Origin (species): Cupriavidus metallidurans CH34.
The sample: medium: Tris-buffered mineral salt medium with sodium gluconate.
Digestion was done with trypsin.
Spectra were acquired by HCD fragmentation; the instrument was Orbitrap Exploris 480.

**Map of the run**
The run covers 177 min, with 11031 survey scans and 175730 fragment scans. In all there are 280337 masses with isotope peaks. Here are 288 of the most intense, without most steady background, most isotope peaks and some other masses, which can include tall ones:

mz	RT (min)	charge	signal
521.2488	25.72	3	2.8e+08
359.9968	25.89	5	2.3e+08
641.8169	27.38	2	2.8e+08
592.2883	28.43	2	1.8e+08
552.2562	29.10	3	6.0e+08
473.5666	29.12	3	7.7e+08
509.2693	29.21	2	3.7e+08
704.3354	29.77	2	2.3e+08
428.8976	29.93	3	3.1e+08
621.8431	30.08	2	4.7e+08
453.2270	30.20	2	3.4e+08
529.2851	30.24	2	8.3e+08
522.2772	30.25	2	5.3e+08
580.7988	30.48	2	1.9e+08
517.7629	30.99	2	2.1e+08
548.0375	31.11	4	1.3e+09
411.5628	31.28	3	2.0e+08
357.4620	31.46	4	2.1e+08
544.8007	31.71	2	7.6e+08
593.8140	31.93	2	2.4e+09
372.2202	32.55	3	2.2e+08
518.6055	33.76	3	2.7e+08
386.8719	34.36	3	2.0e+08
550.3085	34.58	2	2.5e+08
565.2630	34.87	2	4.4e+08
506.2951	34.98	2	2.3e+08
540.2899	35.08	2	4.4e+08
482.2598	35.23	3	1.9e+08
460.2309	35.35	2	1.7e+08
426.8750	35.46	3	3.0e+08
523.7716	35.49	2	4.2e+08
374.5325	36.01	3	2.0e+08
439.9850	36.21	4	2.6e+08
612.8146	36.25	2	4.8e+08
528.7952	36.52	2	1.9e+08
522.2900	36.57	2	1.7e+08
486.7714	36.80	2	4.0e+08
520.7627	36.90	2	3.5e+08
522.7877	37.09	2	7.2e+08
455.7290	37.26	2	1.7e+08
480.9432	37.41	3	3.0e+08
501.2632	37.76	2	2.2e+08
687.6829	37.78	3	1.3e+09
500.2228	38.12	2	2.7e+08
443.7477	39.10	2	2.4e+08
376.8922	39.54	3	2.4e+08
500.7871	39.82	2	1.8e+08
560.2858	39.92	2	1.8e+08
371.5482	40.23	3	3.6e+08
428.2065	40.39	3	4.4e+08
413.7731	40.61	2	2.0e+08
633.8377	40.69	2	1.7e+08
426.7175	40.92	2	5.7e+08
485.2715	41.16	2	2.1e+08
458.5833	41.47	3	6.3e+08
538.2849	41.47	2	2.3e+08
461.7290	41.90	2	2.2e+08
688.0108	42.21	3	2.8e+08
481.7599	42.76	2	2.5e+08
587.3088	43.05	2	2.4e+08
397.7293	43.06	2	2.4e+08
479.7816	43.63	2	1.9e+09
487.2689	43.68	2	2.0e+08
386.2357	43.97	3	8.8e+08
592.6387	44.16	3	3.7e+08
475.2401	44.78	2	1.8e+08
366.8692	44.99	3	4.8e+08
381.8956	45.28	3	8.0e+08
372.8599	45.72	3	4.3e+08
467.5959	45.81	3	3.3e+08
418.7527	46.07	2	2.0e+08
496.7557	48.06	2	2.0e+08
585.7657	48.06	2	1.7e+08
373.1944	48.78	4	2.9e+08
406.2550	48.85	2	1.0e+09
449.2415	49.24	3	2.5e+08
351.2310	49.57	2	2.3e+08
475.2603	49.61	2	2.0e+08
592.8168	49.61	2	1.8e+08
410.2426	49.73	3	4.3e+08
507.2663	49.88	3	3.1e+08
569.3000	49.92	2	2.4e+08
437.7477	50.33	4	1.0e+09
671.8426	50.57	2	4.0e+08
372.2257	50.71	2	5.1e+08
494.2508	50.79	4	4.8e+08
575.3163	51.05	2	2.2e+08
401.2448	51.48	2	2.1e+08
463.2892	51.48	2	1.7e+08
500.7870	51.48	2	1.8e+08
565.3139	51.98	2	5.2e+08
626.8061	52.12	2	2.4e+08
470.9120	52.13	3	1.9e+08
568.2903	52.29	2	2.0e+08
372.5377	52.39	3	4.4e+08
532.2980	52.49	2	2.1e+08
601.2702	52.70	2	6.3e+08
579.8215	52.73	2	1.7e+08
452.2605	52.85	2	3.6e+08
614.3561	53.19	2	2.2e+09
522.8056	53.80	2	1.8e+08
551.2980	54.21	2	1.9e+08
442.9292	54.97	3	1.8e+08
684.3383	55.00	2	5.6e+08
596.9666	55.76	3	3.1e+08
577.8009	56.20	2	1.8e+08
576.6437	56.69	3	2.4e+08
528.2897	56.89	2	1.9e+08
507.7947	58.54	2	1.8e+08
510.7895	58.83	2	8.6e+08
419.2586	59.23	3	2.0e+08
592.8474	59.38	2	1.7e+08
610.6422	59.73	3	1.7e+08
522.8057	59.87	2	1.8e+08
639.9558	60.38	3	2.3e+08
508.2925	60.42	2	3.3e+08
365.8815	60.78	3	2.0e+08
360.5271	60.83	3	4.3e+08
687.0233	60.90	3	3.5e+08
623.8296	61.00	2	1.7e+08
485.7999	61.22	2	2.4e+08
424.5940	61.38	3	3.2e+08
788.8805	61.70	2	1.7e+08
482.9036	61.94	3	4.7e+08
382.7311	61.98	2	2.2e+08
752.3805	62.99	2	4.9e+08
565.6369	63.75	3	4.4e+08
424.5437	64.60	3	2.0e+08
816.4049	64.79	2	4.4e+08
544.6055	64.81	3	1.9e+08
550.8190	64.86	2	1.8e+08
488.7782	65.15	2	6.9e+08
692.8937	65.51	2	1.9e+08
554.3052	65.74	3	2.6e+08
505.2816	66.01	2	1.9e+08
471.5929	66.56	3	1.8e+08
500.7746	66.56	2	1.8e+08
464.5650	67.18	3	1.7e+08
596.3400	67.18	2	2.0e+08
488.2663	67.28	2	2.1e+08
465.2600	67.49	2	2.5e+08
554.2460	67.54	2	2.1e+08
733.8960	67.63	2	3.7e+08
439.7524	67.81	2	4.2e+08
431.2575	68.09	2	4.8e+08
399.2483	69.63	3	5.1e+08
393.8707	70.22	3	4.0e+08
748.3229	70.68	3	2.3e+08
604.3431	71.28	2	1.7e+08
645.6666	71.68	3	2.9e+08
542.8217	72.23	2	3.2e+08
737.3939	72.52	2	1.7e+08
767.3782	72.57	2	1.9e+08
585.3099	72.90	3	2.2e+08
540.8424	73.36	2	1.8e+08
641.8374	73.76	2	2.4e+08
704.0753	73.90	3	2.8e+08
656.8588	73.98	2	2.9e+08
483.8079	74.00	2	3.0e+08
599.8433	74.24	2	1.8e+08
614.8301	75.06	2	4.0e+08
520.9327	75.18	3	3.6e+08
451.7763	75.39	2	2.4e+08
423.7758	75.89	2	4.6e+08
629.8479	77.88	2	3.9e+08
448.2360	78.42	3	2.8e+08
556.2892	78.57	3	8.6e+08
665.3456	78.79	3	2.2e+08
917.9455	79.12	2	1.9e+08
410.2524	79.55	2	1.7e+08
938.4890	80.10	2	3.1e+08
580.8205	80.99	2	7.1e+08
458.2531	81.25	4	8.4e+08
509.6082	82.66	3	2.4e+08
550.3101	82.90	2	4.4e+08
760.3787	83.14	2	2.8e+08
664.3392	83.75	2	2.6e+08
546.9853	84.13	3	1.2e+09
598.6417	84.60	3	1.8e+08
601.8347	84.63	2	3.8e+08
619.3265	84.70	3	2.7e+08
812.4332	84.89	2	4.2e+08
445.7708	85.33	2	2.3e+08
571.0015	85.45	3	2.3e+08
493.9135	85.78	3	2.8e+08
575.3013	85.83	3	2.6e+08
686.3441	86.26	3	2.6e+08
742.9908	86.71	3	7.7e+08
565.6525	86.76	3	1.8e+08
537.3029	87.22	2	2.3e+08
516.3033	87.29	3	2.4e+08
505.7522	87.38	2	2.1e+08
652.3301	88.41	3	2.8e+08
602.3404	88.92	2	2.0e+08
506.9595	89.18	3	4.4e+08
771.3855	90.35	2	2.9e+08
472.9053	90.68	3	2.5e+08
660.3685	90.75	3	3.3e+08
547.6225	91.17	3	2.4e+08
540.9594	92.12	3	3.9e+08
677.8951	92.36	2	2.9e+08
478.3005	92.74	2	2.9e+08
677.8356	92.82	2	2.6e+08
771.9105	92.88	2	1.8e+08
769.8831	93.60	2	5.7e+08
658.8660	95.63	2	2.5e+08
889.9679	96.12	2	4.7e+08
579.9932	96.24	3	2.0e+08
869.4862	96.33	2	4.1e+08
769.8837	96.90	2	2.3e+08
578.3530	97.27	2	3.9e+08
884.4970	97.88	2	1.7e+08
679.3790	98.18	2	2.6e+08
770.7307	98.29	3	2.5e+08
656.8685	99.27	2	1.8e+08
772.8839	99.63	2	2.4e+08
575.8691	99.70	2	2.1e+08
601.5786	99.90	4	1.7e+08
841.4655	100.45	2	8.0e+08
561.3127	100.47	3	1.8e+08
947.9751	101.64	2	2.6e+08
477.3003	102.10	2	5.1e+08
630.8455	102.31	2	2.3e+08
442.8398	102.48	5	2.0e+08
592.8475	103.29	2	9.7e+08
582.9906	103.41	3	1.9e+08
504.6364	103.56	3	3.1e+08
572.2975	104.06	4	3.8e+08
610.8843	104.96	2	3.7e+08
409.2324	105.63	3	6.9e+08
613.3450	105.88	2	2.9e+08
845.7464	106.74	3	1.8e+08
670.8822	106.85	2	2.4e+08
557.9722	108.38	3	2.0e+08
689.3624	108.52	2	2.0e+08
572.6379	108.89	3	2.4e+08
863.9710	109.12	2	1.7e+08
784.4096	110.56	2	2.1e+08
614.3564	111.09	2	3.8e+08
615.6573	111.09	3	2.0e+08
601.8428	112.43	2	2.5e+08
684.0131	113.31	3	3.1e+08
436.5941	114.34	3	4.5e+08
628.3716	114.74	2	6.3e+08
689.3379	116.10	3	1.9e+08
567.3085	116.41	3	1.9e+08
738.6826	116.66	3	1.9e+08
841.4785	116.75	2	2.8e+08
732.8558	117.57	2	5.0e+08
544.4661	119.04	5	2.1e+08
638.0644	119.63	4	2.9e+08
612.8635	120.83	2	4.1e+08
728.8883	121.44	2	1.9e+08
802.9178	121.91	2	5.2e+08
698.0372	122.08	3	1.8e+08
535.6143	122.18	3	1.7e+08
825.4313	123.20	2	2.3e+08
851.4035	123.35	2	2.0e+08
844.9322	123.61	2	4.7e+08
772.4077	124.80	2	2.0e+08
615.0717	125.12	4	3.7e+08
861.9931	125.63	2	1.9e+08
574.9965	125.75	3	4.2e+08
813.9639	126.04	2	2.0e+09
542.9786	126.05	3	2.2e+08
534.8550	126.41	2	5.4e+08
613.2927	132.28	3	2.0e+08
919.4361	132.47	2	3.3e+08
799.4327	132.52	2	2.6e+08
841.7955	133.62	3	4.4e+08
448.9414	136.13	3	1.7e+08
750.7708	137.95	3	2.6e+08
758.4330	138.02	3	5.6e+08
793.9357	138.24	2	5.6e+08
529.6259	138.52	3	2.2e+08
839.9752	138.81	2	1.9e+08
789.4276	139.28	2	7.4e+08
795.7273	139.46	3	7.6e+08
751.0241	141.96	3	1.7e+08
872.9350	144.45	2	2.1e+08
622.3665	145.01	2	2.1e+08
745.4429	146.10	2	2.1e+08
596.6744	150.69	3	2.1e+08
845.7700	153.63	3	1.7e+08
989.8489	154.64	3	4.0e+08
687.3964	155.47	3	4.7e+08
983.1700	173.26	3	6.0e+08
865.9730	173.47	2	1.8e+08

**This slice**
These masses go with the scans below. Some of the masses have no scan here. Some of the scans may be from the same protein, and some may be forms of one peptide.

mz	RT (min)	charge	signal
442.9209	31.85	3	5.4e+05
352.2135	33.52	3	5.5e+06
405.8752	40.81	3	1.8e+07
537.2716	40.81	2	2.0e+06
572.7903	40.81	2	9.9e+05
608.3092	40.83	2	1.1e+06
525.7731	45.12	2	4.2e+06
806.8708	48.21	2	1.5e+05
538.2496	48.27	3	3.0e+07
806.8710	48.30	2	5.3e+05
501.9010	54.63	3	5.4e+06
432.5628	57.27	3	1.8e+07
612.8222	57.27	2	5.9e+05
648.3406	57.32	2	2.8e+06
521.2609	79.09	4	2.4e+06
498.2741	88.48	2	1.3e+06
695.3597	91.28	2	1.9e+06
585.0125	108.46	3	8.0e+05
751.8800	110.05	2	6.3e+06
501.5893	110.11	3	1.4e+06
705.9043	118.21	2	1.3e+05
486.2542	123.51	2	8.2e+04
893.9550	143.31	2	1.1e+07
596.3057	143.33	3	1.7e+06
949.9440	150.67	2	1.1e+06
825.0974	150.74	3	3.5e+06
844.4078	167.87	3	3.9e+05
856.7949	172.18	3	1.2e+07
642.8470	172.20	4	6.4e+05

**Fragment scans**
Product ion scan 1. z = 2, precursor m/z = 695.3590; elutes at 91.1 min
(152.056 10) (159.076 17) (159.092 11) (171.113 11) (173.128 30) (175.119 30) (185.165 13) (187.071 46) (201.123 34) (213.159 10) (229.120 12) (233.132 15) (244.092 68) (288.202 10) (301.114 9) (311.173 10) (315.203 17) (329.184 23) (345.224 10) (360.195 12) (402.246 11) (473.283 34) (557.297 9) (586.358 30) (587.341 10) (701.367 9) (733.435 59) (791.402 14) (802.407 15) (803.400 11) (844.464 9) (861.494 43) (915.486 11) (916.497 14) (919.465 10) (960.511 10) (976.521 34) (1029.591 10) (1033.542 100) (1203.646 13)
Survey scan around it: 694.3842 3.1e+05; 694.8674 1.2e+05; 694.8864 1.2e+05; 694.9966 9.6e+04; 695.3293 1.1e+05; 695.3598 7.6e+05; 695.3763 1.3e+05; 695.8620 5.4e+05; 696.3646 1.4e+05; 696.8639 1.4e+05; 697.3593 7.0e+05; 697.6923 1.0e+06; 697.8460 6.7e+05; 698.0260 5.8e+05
Top candidate: GEGLGN(deam)QFLANIR - 0.99
Protein: Ribosome-binding ATPase YchF (ychF, Q1LIG1)
Annotated peaks:
175.119,y1
288.202,y2
402.246,y3
473.283,y4
733.435,y6
861.494,y7
976.521,y8
1033.542,y9
1203.646,y11
187.071,b2
244.092,b3
844.464,y7-NH3
159.076,a2
171.113,int GL
301.114,int GN(deam)Q

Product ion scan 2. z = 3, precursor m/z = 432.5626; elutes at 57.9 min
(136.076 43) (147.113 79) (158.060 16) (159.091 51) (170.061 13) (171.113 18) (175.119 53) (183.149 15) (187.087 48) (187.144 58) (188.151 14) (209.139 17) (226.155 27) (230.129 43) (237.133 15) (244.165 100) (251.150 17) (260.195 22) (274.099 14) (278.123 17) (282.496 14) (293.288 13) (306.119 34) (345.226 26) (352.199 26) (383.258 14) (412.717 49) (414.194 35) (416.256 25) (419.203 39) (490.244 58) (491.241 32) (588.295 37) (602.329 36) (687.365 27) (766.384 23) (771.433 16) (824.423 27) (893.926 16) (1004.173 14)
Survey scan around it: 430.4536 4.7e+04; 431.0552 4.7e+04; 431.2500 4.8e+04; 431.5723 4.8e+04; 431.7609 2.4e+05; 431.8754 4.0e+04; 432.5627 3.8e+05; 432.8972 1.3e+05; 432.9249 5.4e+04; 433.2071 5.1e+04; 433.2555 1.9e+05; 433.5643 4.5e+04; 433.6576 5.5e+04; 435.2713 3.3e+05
Top candidate: AWTIHVGDTAPK - 0.99
Protein: Ribosome-binding ATPase YchF (ychF, Q1LIG1)
Annotated peaks:
147.113,y1
244.165,y2
416.256,y4
588.295,y6
687.365,y7
824.423,y8
412.717,y8²⁺
491.241,b9²⁺
226.155,y2-H2O
230.129,a2
352.199,int TIH
159.091,immonium W

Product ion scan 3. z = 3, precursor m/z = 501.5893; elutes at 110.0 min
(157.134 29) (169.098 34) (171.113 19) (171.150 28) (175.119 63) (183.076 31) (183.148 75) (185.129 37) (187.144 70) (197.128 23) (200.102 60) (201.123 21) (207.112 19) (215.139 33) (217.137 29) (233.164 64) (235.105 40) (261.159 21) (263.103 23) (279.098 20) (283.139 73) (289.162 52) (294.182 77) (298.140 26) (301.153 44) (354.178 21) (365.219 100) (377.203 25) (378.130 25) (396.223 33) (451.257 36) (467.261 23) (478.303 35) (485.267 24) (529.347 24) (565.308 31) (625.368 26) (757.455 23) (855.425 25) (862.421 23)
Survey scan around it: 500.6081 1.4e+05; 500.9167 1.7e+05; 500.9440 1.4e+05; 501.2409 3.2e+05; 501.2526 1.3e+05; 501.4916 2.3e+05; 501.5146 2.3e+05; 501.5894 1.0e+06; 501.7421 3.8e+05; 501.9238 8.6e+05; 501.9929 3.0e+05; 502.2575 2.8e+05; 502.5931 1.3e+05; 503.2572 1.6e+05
Top candidate: AQTIAYDDFIAFK - 0.99
Protein: Ribosome-binding ATPase YchF (ychF, Q1LIG1)
Annotated peaks:
294.182,y2
365.219,y3
478.303,y4
625.368,y5
855.425,y7
200.102,b2
301.153,b3
485.267,b5
183.076,b2-NH3
283.139,b3-H2O
396.223,b4-H2O
467.261,b5-H2O
378.130,int DDF

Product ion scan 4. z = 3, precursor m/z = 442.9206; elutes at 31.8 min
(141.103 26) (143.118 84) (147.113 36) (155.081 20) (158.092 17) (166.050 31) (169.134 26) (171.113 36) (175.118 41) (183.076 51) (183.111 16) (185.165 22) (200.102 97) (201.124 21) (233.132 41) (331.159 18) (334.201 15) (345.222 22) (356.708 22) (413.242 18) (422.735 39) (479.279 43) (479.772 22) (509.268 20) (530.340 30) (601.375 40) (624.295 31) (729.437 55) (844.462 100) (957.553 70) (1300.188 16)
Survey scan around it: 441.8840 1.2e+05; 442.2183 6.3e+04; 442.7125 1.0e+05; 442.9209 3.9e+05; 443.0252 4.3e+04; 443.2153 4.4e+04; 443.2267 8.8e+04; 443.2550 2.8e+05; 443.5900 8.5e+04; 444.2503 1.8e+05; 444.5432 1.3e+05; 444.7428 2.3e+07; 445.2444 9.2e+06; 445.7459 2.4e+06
Top candidate: AQAVLDQAK(cam)AVR - 0.90
Protein: Ribosome-binding ATPase YchF (ychF, Q1LIG1)
Annotated peaks:
175.118,y1
345.222,y3
530.340,y4
601.375,y5
729.437,y6
844.462,y7
422.735,y7²⁺
957.553,y8
479.279,y8²⁺
200.102,b2
158.092,y1-NH3
356.708,y6-NH3²⁺
183.076,b2-NH3
143.118,int AV-CO
171.113,int AV

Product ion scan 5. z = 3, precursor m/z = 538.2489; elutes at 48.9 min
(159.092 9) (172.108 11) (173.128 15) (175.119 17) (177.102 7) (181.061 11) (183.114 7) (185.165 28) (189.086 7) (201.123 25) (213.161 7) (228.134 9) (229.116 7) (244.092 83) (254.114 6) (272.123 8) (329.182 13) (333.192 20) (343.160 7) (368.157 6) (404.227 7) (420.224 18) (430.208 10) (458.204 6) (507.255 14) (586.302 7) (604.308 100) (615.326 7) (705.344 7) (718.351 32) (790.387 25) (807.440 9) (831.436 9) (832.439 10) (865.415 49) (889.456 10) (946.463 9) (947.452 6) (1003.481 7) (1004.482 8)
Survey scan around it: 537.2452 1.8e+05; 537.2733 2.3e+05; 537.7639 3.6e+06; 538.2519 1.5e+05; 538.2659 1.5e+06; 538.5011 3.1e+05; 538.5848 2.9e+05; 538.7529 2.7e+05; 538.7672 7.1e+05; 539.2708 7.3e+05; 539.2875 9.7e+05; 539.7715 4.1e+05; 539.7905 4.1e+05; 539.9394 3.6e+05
Top candidate: EDGFENNPHLDAVR - 0.60
Protein: Ribosome-binding ATPase YchF (ychF, Q1LIG1), if the peptide is right
Annotated peaks:
175.119,y1
807.440,y7
404.227,y7²⁺
Apparently also in the isolation window: AGDLNPSSWK/2 at m/z 537.76, with b3 244.092, y2 333.192, y3 420.224, y4 507.255, y5 604.308, y6 718.351, y7 831.436, y8 946.463, y9 1003.481

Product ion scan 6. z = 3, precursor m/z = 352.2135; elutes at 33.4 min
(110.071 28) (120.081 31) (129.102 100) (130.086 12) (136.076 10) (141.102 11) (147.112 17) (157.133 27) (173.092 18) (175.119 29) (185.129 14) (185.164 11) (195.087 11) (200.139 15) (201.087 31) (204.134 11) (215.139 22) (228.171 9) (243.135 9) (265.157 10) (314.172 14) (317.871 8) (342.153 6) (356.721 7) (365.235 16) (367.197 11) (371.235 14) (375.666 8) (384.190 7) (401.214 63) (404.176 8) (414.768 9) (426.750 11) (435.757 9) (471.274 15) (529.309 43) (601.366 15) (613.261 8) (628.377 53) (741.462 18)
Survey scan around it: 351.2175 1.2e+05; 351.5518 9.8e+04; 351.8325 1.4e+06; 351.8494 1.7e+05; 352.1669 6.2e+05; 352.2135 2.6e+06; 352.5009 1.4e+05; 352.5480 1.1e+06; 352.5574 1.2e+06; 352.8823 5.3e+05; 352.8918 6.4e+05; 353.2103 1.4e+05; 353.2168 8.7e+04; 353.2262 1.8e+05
Top candidate: LAEIVKPER - 0.99
Protein: Ribosome-binding ATPase YchF (ychF, Q1LIG1)
Annotated peaks:
175.119,y1
401.214,y3
529.309,y4
265.157,y4²⁺
628.377,y5
741.462,y6
371.235,y6²⁺
435.757,y7²⁺
471.274,y8²⁺
185.129,b2
314.172,b3
384.190,y3-NH3
426.750,y7-H2O²⁺
157.133,a2
173.092,int AE-CO
201.087,int AE
215.139,int EI-CO
228.171,int VK
243.135,int EI

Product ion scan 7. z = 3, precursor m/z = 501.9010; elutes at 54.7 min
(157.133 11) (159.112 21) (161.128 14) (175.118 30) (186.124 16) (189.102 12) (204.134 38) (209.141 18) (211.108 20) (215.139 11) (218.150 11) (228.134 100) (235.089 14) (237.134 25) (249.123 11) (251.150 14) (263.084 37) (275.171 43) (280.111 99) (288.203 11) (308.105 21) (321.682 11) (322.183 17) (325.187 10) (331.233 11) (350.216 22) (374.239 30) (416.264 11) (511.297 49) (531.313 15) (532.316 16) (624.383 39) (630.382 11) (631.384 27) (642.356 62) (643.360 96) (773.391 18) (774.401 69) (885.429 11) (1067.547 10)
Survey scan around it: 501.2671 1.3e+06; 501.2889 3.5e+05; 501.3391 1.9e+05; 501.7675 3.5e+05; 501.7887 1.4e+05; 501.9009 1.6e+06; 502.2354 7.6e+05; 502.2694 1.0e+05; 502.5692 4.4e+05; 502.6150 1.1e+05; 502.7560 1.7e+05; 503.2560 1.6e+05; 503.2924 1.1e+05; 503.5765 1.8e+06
Top candidate: C(cam)FEDDNVIHVAGK - 0.99
Protein: Ribosome-binding ATPase YchF (ychF, Q1LIG1)
Annotated peaks:
204.134,y2
275.171,y3
374.239,y4
511.297,y5
624.383,y6
1067.547,y10
308.105,b2
186.124,y2-H2O
280.111,a2
228.134,int VAG
350.216,int VIH

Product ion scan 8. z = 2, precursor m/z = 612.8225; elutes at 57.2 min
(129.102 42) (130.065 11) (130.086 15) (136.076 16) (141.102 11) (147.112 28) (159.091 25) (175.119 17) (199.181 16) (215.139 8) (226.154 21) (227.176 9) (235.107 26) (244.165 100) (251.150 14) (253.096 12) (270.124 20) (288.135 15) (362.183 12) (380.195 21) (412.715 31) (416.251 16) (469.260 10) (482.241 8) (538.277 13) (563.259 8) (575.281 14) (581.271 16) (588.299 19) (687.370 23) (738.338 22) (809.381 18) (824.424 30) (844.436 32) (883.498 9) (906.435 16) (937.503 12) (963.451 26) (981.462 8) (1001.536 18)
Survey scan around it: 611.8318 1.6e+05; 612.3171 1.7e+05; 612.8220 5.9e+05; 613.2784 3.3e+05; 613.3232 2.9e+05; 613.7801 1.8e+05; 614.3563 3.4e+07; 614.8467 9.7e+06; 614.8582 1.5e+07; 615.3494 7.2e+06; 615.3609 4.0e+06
Compared with scan 2, the neutral mass is about 71.04 Da lighter. The two peak together, so the shorter may have broken off the longer in the ion source. Recurring here: that scan's y1, y2, y4, y6, y7, y8 and y8²⁺.
Top candidate: WTIHVGDTAPK - 0.99
Protein: Ribosome-binding ATPase YchF (ychF, Q1LIG1)
Annotated peaks:
147.112,y1
244.165,y2
416.251,y4
588.299,y6
687.370,y7
824.424,y8
412.715,y8²⁺
937.503,y9
469.260,y9²⁺
288.135,b2
538.277,b4
809.381,b7
981.462,b9
129.102,y1-H2O
130.086,y1-NH3
226.154,y2-H2O
270.124,b2-H2O
963.451,b9-H2O
482.241,b9-H2O²⁺
215.139,int TI
251.150,int IH
159.091,immonium W

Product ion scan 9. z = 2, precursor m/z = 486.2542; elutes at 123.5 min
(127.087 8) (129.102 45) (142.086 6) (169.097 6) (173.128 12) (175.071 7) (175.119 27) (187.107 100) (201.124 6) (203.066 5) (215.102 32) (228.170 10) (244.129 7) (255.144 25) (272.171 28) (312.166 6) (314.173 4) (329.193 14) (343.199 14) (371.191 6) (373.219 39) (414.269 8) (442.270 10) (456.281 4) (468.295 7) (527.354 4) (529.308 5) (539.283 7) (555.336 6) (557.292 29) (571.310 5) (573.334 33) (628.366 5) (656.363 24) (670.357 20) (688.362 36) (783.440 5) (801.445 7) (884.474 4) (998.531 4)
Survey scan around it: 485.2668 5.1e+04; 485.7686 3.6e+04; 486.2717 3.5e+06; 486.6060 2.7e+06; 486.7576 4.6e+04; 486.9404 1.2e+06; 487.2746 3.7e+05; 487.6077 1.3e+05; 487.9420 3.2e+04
Top candidate: no reliable match
Some peaks fit a peptide that may have been co-isolated: DVVKDVLDSLTPR/3 at m/z 486.27, with y1 175.119, b2 215.102, y2 272.171, b3 314.173, y3 373.219, b5 557.292, y5 573.334, b6 656.363, y6 688.362, y7 801.445, b8 884.474

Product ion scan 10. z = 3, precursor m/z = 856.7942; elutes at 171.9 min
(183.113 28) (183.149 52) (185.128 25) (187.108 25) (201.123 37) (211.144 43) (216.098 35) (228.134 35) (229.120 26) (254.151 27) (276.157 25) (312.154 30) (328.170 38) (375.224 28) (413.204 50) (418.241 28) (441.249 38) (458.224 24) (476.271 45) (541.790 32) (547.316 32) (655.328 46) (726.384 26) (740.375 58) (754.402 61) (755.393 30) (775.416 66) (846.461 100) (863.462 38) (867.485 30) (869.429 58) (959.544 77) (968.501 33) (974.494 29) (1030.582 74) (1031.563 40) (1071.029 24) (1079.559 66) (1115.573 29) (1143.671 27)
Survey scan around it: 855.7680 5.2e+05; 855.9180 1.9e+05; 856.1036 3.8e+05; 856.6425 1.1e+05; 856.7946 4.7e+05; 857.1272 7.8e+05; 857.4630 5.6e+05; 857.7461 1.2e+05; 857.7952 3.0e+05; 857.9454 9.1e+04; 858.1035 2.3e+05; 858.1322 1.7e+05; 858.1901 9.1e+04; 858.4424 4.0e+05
Top candidate: VDPLSDIEVINTELALADLATVEK - 0.99
Protein: Ribosome-binding ATPase YchF (ychF, Q1LIG1)
Annotated peaks:
276.157,y2
375.224,y3
476.271,y4
547.316,y5
775.416,y7
846.461,y8
959.544,y9
1030.582,y10
1143.671,y11
312.154,b3
740.375,b7
869.429,b8
968.501,b9
187.108,a2
183.113,int LS-H2O
183.149,int PL-CO
185.128,int LA
201.123,int LS
211.144,int PL
216.098,int NT
228.134,int IN
229.120,int DI
413.204,int DPLS
458.224,int INTE
655.328,int PLSDIE

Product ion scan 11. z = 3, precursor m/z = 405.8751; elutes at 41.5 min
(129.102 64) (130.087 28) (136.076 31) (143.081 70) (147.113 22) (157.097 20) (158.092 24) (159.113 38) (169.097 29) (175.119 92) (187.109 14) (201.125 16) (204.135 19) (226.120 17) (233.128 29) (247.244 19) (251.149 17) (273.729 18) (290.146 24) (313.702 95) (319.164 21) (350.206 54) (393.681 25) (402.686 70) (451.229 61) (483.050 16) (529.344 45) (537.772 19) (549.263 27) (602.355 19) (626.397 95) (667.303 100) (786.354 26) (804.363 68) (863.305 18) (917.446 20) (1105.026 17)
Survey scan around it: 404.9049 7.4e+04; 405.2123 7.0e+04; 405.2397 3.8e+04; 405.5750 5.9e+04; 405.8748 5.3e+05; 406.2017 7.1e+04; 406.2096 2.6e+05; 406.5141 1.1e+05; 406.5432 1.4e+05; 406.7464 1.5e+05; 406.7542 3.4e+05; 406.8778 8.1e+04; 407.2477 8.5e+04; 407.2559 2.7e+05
Top candidate: AAGVIHTDFER - 0.99
Protein: Ribosome-binding ATPase YchF (ychF, Q1LIG1)
Annotated peaks:
175.119,y1
451.229,y3
226.120,y3²⁺
667.303,y5
804.363,y6
402.686,y6²⁺
917.446,y7
143.081,b2
158.092,y1-NH3
786.354,y6-H2O
393.681,y6-H2O²⁺
129.102,int GV-CO
157.097,int GV
251.149,int IH

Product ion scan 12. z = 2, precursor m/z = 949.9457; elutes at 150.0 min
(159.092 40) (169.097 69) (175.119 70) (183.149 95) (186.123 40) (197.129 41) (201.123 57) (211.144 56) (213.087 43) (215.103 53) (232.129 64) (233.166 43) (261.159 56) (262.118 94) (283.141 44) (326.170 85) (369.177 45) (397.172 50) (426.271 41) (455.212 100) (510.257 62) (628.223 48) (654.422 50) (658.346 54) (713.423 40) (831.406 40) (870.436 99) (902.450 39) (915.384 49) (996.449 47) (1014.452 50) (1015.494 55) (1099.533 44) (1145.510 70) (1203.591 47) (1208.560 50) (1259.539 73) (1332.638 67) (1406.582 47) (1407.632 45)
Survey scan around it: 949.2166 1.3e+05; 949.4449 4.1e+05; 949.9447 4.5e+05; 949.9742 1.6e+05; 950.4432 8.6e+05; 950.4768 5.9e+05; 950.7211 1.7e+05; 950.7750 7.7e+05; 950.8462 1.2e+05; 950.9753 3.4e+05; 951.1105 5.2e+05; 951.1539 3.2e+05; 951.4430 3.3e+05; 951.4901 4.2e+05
Top candidate: EYVVHDGDVMNFLFNV picked at isotope +1 - 0.90
Protein: Ribosome-binding ATPase YchF (ychF, Q1LIG1)
Annotated peaks:
232.129,y2
1407.632,y12
915.384,b8
1014.452,b9
1259.539,b11
215.103,y2-NH3
996.449,b9-H2O

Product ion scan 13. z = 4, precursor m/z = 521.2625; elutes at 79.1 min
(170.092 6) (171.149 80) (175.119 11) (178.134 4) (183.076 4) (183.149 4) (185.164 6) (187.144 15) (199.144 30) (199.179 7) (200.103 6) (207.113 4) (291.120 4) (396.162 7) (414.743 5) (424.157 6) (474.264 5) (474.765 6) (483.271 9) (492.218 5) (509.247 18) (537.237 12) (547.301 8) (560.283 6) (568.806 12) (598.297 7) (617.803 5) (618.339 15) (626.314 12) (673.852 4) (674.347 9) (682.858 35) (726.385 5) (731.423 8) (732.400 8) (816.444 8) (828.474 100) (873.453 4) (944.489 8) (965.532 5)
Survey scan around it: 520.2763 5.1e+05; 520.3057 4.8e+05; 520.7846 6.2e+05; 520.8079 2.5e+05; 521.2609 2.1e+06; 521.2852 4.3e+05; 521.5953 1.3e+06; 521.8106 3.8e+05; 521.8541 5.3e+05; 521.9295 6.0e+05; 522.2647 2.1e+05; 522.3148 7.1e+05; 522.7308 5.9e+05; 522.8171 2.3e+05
Relative to scan 3, the neutral mass is about 579.27 Da heavier. Shared peaks include scan 3's b2. Moved by the same mass: scan 3's y2 to 873.453 (y8 here), y3 to 944.489 (y9 here).
Top candidate: AQTIAYDDFIAFKGEHGAK - 0.90
Protein: Ribosome-binding ATPase YchF (ychF, Q1LIG1)
Annotated peaks:
598.297,y6
726.385,y7
873.453,y8
944.489,y9
200.103,b2
183.076,b2-NH3
Apparently also in the isolation window: VVLDGNHPLAGMALR/3 at m/z 521.62, with y1 175.119, b2 199.144, y5 547.301, y6 618.339, y7 731.423, y8 828.474, y9 965.532

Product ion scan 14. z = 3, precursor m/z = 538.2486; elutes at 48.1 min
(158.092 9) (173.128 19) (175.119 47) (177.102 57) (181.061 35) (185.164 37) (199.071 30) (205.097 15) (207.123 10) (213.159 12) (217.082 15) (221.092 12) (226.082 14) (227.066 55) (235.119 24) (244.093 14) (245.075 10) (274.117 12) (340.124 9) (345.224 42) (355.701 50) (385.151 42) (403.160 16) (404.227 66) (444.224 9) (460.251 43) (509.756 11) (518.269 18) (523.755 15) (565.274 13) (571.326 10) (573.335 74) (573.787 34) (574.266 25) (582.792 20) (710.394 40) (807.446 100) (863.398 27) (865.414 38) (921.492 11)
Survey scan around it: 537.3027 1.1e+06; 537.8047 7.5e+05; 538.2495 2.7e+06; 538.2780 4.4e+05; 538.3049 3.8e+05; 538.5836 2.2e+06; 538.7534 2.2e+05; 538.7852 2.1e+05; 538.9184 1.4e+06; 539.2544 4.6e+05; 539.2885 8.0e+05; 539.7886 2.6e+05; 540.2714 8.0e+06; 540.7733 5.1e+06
Top candidate: EDGFENNPHLDAVR - 0.99
Protein: Ribosome-binding ATPase YchF (ychF, Q1LIG1)
Annotated peaks:
175.119,y1
345.224,y3
460.251,y4
573.335,y5
710.394,y6
355.701,y6²⁺
807.446,y7
404.227,y7²⁺
921.492,y8
518.269,y9²⁺
582.792,y10²⁺
245.075,b2
158.092,y1-NH3
509.756,y9-NH3²⁺
573.787,y10-H2O²⁺
227.066,b2-H2O
217.082,a2
177.102,int GF-CO
205.097,int GF
207.123,int PH-CO
226.082,int EN-H2O
235.119,int PH
244.093,int EN

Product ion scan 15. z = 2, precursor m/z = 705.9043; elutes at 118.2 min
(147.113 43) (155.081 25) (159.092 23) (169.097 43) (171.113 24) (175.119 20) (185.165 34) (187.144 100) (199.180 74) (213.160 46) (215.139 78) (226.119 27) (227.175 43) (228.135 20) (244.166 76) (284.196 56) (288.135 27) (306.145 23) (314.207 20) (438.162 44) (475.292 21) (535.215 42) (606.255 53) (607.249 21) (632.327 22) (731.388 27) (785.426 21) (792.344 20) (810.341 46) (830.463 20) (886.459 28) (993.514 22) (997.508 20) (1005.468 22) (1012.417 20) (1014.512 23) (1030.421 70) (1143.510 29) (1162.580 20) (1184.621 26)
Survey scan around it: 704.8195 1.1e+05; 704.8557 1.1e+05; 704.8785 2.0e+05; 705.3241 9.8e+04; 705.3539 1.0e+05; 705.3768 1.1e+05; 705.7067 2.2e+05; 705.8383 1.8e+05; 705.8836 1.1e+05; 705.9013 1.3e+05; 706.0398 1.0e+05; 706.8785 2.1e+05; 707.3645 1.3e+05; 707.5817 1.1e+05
Top candidate: LLGLQTYFTAGVK - 0.99
Protein: Ribosome-binding ATPase YchF (ychF, Q1LIG1)
Annotated peaks:
147.113,y1
475.292,y5
785.426,y7
886.459,y8
1014.512,y9
1184.621,y11
227.175,b2
284.196,b3
997.508,y9-NH3
199.180,a2
228.135,int AGV

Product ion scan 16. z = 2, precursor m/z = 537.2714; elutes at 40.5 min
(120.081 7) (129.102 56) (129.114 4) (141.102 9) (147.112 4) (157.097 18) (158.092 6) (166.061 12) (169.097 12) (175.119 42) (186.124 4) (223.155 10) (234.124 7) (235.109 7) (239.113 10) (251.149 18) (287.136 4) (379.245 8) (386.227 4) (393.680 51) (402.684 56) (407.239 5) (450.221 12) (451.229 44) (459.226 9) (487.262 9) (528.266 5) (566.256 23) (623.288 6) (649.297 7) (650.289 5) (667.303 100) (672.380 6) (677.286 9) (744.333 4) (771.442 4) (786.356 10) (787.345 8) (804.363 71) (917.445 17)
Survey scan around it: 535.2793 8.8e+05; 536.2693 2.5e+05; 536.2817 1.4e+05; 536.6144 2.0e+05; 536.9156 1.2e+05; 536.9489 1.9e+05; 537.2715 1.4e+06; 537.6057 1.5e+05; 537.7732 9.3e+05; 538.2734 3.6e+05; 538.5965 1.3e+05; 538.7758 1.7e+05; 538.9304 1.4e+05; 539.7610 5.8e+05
Relative to scan 11, the neutral mass is about 142.08 Da lighter. The two peak together, so the shorter may have broken off the longer in the ion source. Shared peaks include that scan's y1, y3, y5, y6, y6²⁺ and y7.
Top candidate: GVIHTDFER - 0.99
Protein: Ribosome-binding ATPase YchF (ychF, Q1LIG1)
Annotated peaks:
175.119,y1
451.229,y3
566.256,y4
667.303,y5
804.363,y6
402.684,y6²⁺
917.445,y7
459.226,y7²⁺
157.097,b2
407.239,b4
158.092,y1-NH3
287.136,y2-NH3
649.297,y5-H2O
786.356,y6-H2O
393.680,y6-H2O²⁺
129.102,a2
379.245,a4
528.266,parent-H2O²⁺
223.155,int IH-CO
239.113,int HT
251.149,int IH
120.081,immonium F
129.114,immonium R

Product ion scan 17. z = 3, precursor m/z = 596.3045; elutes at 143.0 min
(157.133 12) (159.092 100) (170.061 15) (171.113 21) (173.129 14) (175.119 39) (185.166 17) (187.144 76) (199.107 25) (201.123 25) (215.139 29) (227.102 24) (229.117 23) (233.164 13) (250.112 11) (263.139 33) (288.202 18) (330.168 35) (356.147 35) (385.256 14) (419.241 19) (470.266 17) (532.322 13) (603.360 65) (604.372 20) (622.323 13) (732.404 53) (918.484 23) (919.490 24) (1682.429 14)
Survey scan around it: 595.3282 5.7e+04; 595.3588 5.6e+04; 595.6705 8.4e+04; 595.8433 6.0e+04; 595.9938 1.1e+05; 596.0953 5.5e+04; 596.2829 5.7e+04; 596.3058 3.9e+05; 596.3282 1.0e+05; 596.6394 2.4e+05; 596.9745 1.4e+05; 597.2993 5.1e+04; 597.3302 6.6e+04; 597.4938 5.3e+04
Top candidate: TLDLAPEEWEALRPF - 0.99
Protein: Ribosome-binding ATPase YchF (ychF, Q1LIG1)
Annotated peaks:
263.139,y2
419.241,y3
532.322,y4
603.360,y5
732.404,y6
918.484,y7
215.139,b2
330.168,b3
187.144,a2
199.107,int PE-CO
201.123,int LD-CO
227.102,int PE
229.117,int LD
356.147,int PEE
159.092,immonium W
919.490,y7 M+1

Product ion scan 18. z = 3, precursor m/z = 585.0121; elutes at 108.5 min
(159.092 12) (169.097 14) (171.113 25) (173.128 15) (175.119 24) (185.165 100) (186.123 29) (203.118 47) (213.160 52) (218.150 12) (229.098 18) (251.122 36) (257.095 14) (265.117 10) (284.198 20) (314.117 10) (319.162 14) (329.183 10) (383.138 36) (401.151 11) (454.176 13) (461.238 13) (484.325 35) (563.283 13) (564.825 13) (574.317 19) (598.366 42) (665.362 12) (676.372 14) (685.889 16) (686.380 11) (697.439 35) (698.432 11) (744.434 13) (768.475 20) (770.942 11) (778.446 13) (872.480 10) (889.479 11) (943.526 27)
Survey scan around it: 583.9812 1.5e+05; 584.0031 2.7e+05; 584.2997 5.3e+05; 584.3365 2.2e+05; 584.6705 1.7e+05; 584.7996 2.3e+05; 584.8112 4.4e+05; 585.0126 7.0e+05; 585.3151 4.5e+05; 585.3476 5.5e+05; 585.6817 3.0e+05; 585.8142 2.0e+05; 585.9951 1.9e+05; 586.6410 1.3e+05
Top candidate: LVAVLEK(cam)AQAVLDQAK - 0.90
Protein: Ribosome-binding ATPase YchF (ychF, Q1LIG1)
Annotated peaks:
218.150,y2
461.238,y4
574.317,y5
744.434,y7
872.480,y8
943.526,y9
564.825,y10²⁺
685.889,y12²⁺
770.942,y14²⁺
213.160,b2
284.198,b3
329.183,y3-NH3
185.165,a2

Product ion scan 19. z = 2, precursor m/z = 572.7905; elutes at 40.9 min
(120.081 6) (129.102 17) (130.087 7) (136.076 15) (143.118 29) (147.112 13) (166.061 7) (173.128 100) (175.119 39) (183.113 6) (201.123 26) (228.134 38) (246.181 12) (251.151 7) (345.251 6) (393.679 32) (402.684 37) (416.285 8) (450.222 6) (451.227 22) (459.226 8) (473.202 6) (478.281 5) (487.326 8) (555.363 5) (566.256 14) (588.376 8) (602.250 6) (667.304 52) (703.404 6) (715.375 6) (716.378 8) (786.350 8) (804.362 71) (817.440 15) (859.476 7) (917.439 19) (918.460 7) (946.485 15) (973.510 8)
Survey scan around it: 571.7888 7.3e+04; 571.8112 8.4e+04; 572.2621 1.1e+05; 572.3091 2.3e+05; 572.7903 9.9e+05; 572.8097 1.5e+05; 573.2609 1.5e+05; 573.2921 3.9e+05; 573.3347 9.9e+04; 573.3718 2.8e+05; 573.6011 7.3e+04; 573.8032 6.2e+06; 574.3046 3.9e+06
Relative to scan 11, the neutral mass is about 71.04 Da lighter. The two peak together, so the shorter may have broken off the longer in the ion source. Recurring here: that scan's y1, y3, y5, y6, y6²⁺ and y7.
Top candidate: AGVIHTDFER - 0.99
Protein: Ribosome-binding ATPase YchF (ychF, Q1LIG1)
Annotated peaks:
175.119,y1
451.227,y3
566.256,y4
667.304,y5
804.362,y6
402.684,y6²⁺
917.439,y7
459.226,y7²⁺
228.134,b3
478.281,b5
786.350,y6-H2O
393.679,y6-H2O²⁺
450.222,y7-H2O²⁺
251.151,int IH
120.081,immonium F

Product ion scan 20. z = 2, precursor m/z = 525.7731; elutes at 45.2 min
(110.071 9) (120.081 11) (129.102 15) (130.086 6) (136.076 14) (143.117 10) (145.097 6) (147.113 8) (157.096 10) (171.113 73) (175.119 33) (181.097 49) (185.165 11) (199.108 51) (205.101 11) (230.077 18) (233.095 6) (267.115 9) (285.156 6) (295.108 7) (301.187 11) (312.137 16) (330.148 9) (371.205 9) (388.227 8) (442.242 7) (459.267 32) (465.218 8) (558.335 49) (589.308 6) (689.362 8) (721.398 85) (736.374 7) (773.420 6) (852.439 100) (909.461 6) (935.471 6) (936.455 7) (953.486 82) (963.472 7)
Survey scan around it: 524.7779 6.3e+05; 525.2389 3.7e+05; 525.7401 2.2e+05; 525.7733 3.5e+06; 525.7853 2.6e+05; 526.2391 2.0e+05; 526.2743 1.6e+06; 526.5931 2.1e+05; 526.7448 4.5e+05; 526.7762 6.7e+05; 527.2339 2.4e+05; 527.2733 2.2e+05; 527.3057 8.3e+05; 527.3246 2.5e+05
Top candidate: PTMYVANVR - 0.99
Protein: Ribosome-binding ATPase YchF (ychF, Q1LIG1)
Annotated peaks:
175.119,y1
388.227,y3
459.267,y4
558.335,y5
721.398,y6
852.439,y7
953.486,y8
199.108,b2
330.148,b3
371.205,y3-NH3
442.242,y4-NH3
935.471,y8-H2O
936.455,y8-NH3
181.097,b2-H2O
312.137,b3-H2O
171.113,a2
205.101,int TM-CO
233.095,int TM
267.115,int MY-CO
285.156,int VAN
295.108,int MY
465.218,int MYVA
136.076,immonium Y

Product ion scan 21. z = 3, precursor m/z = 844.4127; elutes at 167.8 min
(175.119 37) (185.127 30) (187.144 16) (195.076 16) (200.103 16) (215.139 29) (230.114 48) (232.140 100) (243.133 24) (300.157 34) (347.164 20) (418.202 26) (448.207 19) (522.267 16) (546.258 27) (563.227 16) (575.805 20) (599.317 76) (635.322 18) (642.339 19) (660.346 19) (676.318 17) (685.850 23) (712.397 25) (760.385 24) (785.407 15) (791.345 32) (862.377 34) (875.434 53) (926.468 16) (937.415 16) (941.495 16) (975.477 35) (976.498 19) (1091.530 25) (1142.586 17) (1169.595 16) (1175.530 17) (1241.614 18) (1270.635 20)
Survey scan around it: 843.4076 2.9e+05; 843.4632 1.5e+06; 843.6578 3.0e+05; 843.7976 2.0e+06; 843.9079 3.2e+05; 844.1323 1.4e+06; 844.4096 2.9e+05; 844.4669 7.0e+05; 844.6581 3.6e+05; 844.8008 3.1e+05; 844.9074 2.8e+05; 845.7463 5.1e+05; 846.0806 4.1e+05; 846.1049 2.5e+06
Top candidate: TTGSPVVAVC(cam)AAIEAEIADLDDADK - 0.90
Protein: Ribosome-binding ATPase YchF (ychF, Q1LIG1)
Annotated peaks:
448.207,y4
563.227,y5
676.318,y6
791.345,y7
862.377,y8
975.477,y9
1175.530,y11
642.339,b7

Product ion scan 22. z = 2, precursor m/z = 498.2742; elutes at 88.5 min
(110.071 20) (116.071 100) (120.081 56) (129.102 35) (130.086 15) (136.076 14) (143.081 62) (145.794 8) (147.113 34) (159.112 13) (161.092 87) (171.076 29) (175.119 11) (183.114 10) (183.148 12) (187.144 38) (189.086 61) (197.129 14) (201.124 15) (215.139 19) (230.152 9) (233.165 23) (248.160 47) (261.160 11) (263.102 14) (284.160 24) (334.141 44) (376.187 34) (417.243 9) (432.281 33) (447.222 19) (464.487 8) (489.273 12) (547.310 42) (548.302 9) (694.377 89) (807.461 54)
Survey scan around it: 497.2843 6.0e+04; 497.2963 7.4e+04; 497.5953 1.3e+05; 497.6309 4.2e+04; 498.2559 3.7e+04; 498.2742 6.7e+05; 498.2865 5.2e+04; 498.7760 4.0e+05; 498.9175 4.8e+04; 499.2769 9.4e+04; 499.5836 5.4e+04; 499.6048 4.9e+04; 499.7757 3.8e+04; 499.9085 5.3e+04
Top candidate: STLFN(deam)ALTK - 0.99
Protein: Ribosome-binding ATPase YchF (ychF, Q1LIG1)
Annotated peaks:
147.113,y1
248.160,y2
432.281,y4
547.310,y5
694.377,y6
807.461,y7
189.086,b2
129.102,y1-H2O
130.086,y1-NH3
230.152,y2-H2O
171.076,b2-H2O
284.160,b3-H2O
161.092,a2
489.273,parent-H2O²⁺
187.144,int TL-CO
197.129,int TL-H2O
215.139,int TL
233.165,int LF-CO
261.160,int LF
263.102,int FN(deam)
334.141,int FN(deam)A
376.187,int LFN(deam)
447.222,int LFN(deam)A
120.081,immonium F

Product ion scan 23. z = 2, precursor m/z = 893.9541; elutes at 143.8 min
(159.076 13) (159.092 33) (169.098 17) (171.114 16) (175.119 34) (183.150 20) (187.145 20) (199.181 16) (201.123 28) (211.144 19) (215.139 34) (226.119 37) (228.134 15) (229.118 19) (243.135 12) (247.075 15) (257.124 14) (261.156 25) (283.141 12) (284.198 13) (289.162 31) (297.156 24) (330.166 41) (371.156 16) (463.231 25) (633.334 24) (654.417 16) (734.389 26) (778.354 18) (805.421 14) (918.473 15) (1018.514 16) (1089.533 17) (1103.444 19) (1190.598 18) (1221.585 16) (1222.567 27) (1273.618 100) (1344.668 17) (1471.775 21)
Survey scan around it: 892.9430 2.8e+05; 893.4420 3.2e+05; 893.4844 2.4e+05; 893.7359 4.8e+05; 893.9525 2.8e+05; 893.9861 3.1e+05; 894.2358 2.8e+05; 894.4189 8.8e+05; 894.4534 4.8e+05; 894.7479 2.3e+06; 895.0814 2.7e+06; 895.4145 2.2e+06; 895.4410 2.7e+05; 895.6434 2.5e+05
Same neutral mass as scan 17, at another charge. Recurring here: scan 17's b2, b3 and y7.
Top candidate: TLDLAPEEWEALRPF - 0.80
Protein: Ribosome-binding ATPase YchF (ychF, Q1LIG1), if the peptide is right
Annotated peaks:
918.473,y7
1273.618,y10
1344.668,y11
215.139,b2
330.166,b3
187.145,a2
159.092,immonium W

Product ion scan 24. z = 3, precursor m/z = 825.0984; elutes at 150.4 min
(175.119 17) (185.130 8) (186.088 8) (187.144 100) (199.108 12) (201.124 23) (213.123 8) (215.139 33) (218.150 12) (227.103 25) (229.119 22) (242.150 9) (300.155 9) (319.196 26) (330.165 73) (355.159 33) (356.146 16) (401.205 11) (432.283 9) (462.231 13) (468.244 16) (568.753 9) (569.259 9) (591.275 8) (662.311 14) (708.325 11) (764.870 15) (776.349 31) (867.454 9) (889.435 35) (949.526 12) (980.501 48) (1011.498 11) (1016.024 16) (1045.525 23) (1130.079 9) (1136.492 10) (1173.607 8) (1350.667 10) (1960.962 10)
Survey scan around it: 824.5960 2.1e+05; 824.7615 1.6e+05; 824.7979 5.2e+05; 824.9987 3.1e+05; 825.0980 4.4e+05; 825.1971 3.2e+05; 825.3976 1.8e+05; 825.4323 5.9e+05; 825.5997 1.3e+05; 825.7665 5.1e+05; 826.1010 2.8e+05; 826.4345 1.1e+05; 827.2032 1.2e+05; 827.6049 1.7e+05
Compared with scan 17, this peptide measures about 686.38 Da heavier. Shared peaks include scan 17's b2 and b3. Moved by the same mass: scan 17's y2 to 949.526 (y8 here).
Top candidate: TLDLAPEEWEALRPFC(cam)LITAK - 0.90
Protein: Ribosome-binding ATPase YchF (ychF, Q1LIG1)
Annotated peaks:
218.150,y2
319.196,y3
432.283,y4
949.526,y8
867.454,y14²⁺
980.501,y16²⁺
1016.024,y17²⁺
1130.079,y19²⁺
215.139,b2
330.165,b3
201.124,y2-NH3
1350.667,b12-H2O
187.144,a2
185.130,int LA
199.108,int PE-CO
227.103,int PE
229.119,int LD
300.155,int DLA
356.146,int PEE

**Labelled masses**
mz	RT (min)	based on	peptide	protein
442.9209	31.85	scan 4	AQAVLDQAK(cam)AVR	ychF
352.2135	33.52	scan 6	LAEIVKPER	ychF
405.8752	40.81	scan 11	AAGVIHTDFER	ychF
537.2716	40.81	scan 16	GVIHTDFER	ychF
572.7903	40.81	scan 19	AGVIHTDFER	ychF
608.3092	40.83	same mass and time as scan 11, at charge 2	AAGVIHTDFER	ychF
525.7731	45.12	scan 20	PTMYVANVR	ychF
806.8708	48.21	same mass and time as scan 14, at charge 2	EDGFENNPHLDAVR	ychF
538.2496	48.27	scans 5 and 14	EDGFENNPHLDAVR	ychF
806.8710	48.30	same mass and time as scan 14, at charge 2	EDGFENNPHLDAVR	ychF
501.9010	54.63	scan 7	C(cam)FEDDNVIHVAGK	ychF
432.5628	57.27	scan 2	AWTIHVGDTAPK	ychF
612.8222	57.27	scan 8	WTIHVGDTAPK	ychF
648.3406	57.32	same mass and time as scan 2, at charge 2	AWTIHVGDTAPK	ychF
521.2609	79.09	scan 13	AQTIAYDDFIAFKGEHGAK	ychF
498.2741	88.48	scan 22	STLFN(deam)ALTK	ychF
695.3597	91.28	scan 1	GEGLGN(deam)QFLANIR	ychF
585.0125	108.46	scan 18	LVAVLEK(cam)AQAVLDQAK	ychF
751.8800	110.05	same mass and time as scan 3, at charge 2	AQTIAYDDFIAFK	ychF
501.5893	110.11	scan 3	AQTIAYDDFIAFK	ychF
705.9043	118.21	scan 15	LLGLQTYFTAGVK	ychF
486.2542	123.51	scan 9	not assigned	-
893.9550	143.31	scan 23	TLDLAPEEWEALRPF (uncertain)	ychF, if the peptide is right
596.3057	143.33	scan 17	TLDLAPEEWEALRPF	ychF
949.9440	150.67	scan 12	EYVVHDGDVMNFLFNV picked at isotope +1	ychF
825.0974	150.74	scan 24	TLDLAPEEWEALRPFC(cam)LITAK	ychF
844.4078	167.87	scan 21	TTGSPVVAVC(cam)AAIEAEIADLDDADK	ychF
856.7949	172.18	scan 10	VDPLSDIEVINTELALADLATVEK	ychF
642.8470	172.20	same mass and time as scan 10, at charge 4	VDPLSDIEVINTELALADLATVEK	ychF

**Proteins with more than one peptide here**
- Scans 1, 2, 3, 4, 6, 7, 8, 10, 11, 12, 13, 14, 15, 16, 17, 18, 19, 20, 21, 22 and 24: 21 peptides of Ribosome-binding ATPase YchF (ychF, Q1LIG1). These scans cover residues 16-24, 54-62, 83-95, 106-142, 161-223, 228-252, 276-288, 292-314, 319-337 and 348-363 of its 363 residues. Scans 5 and 23 may belong here too.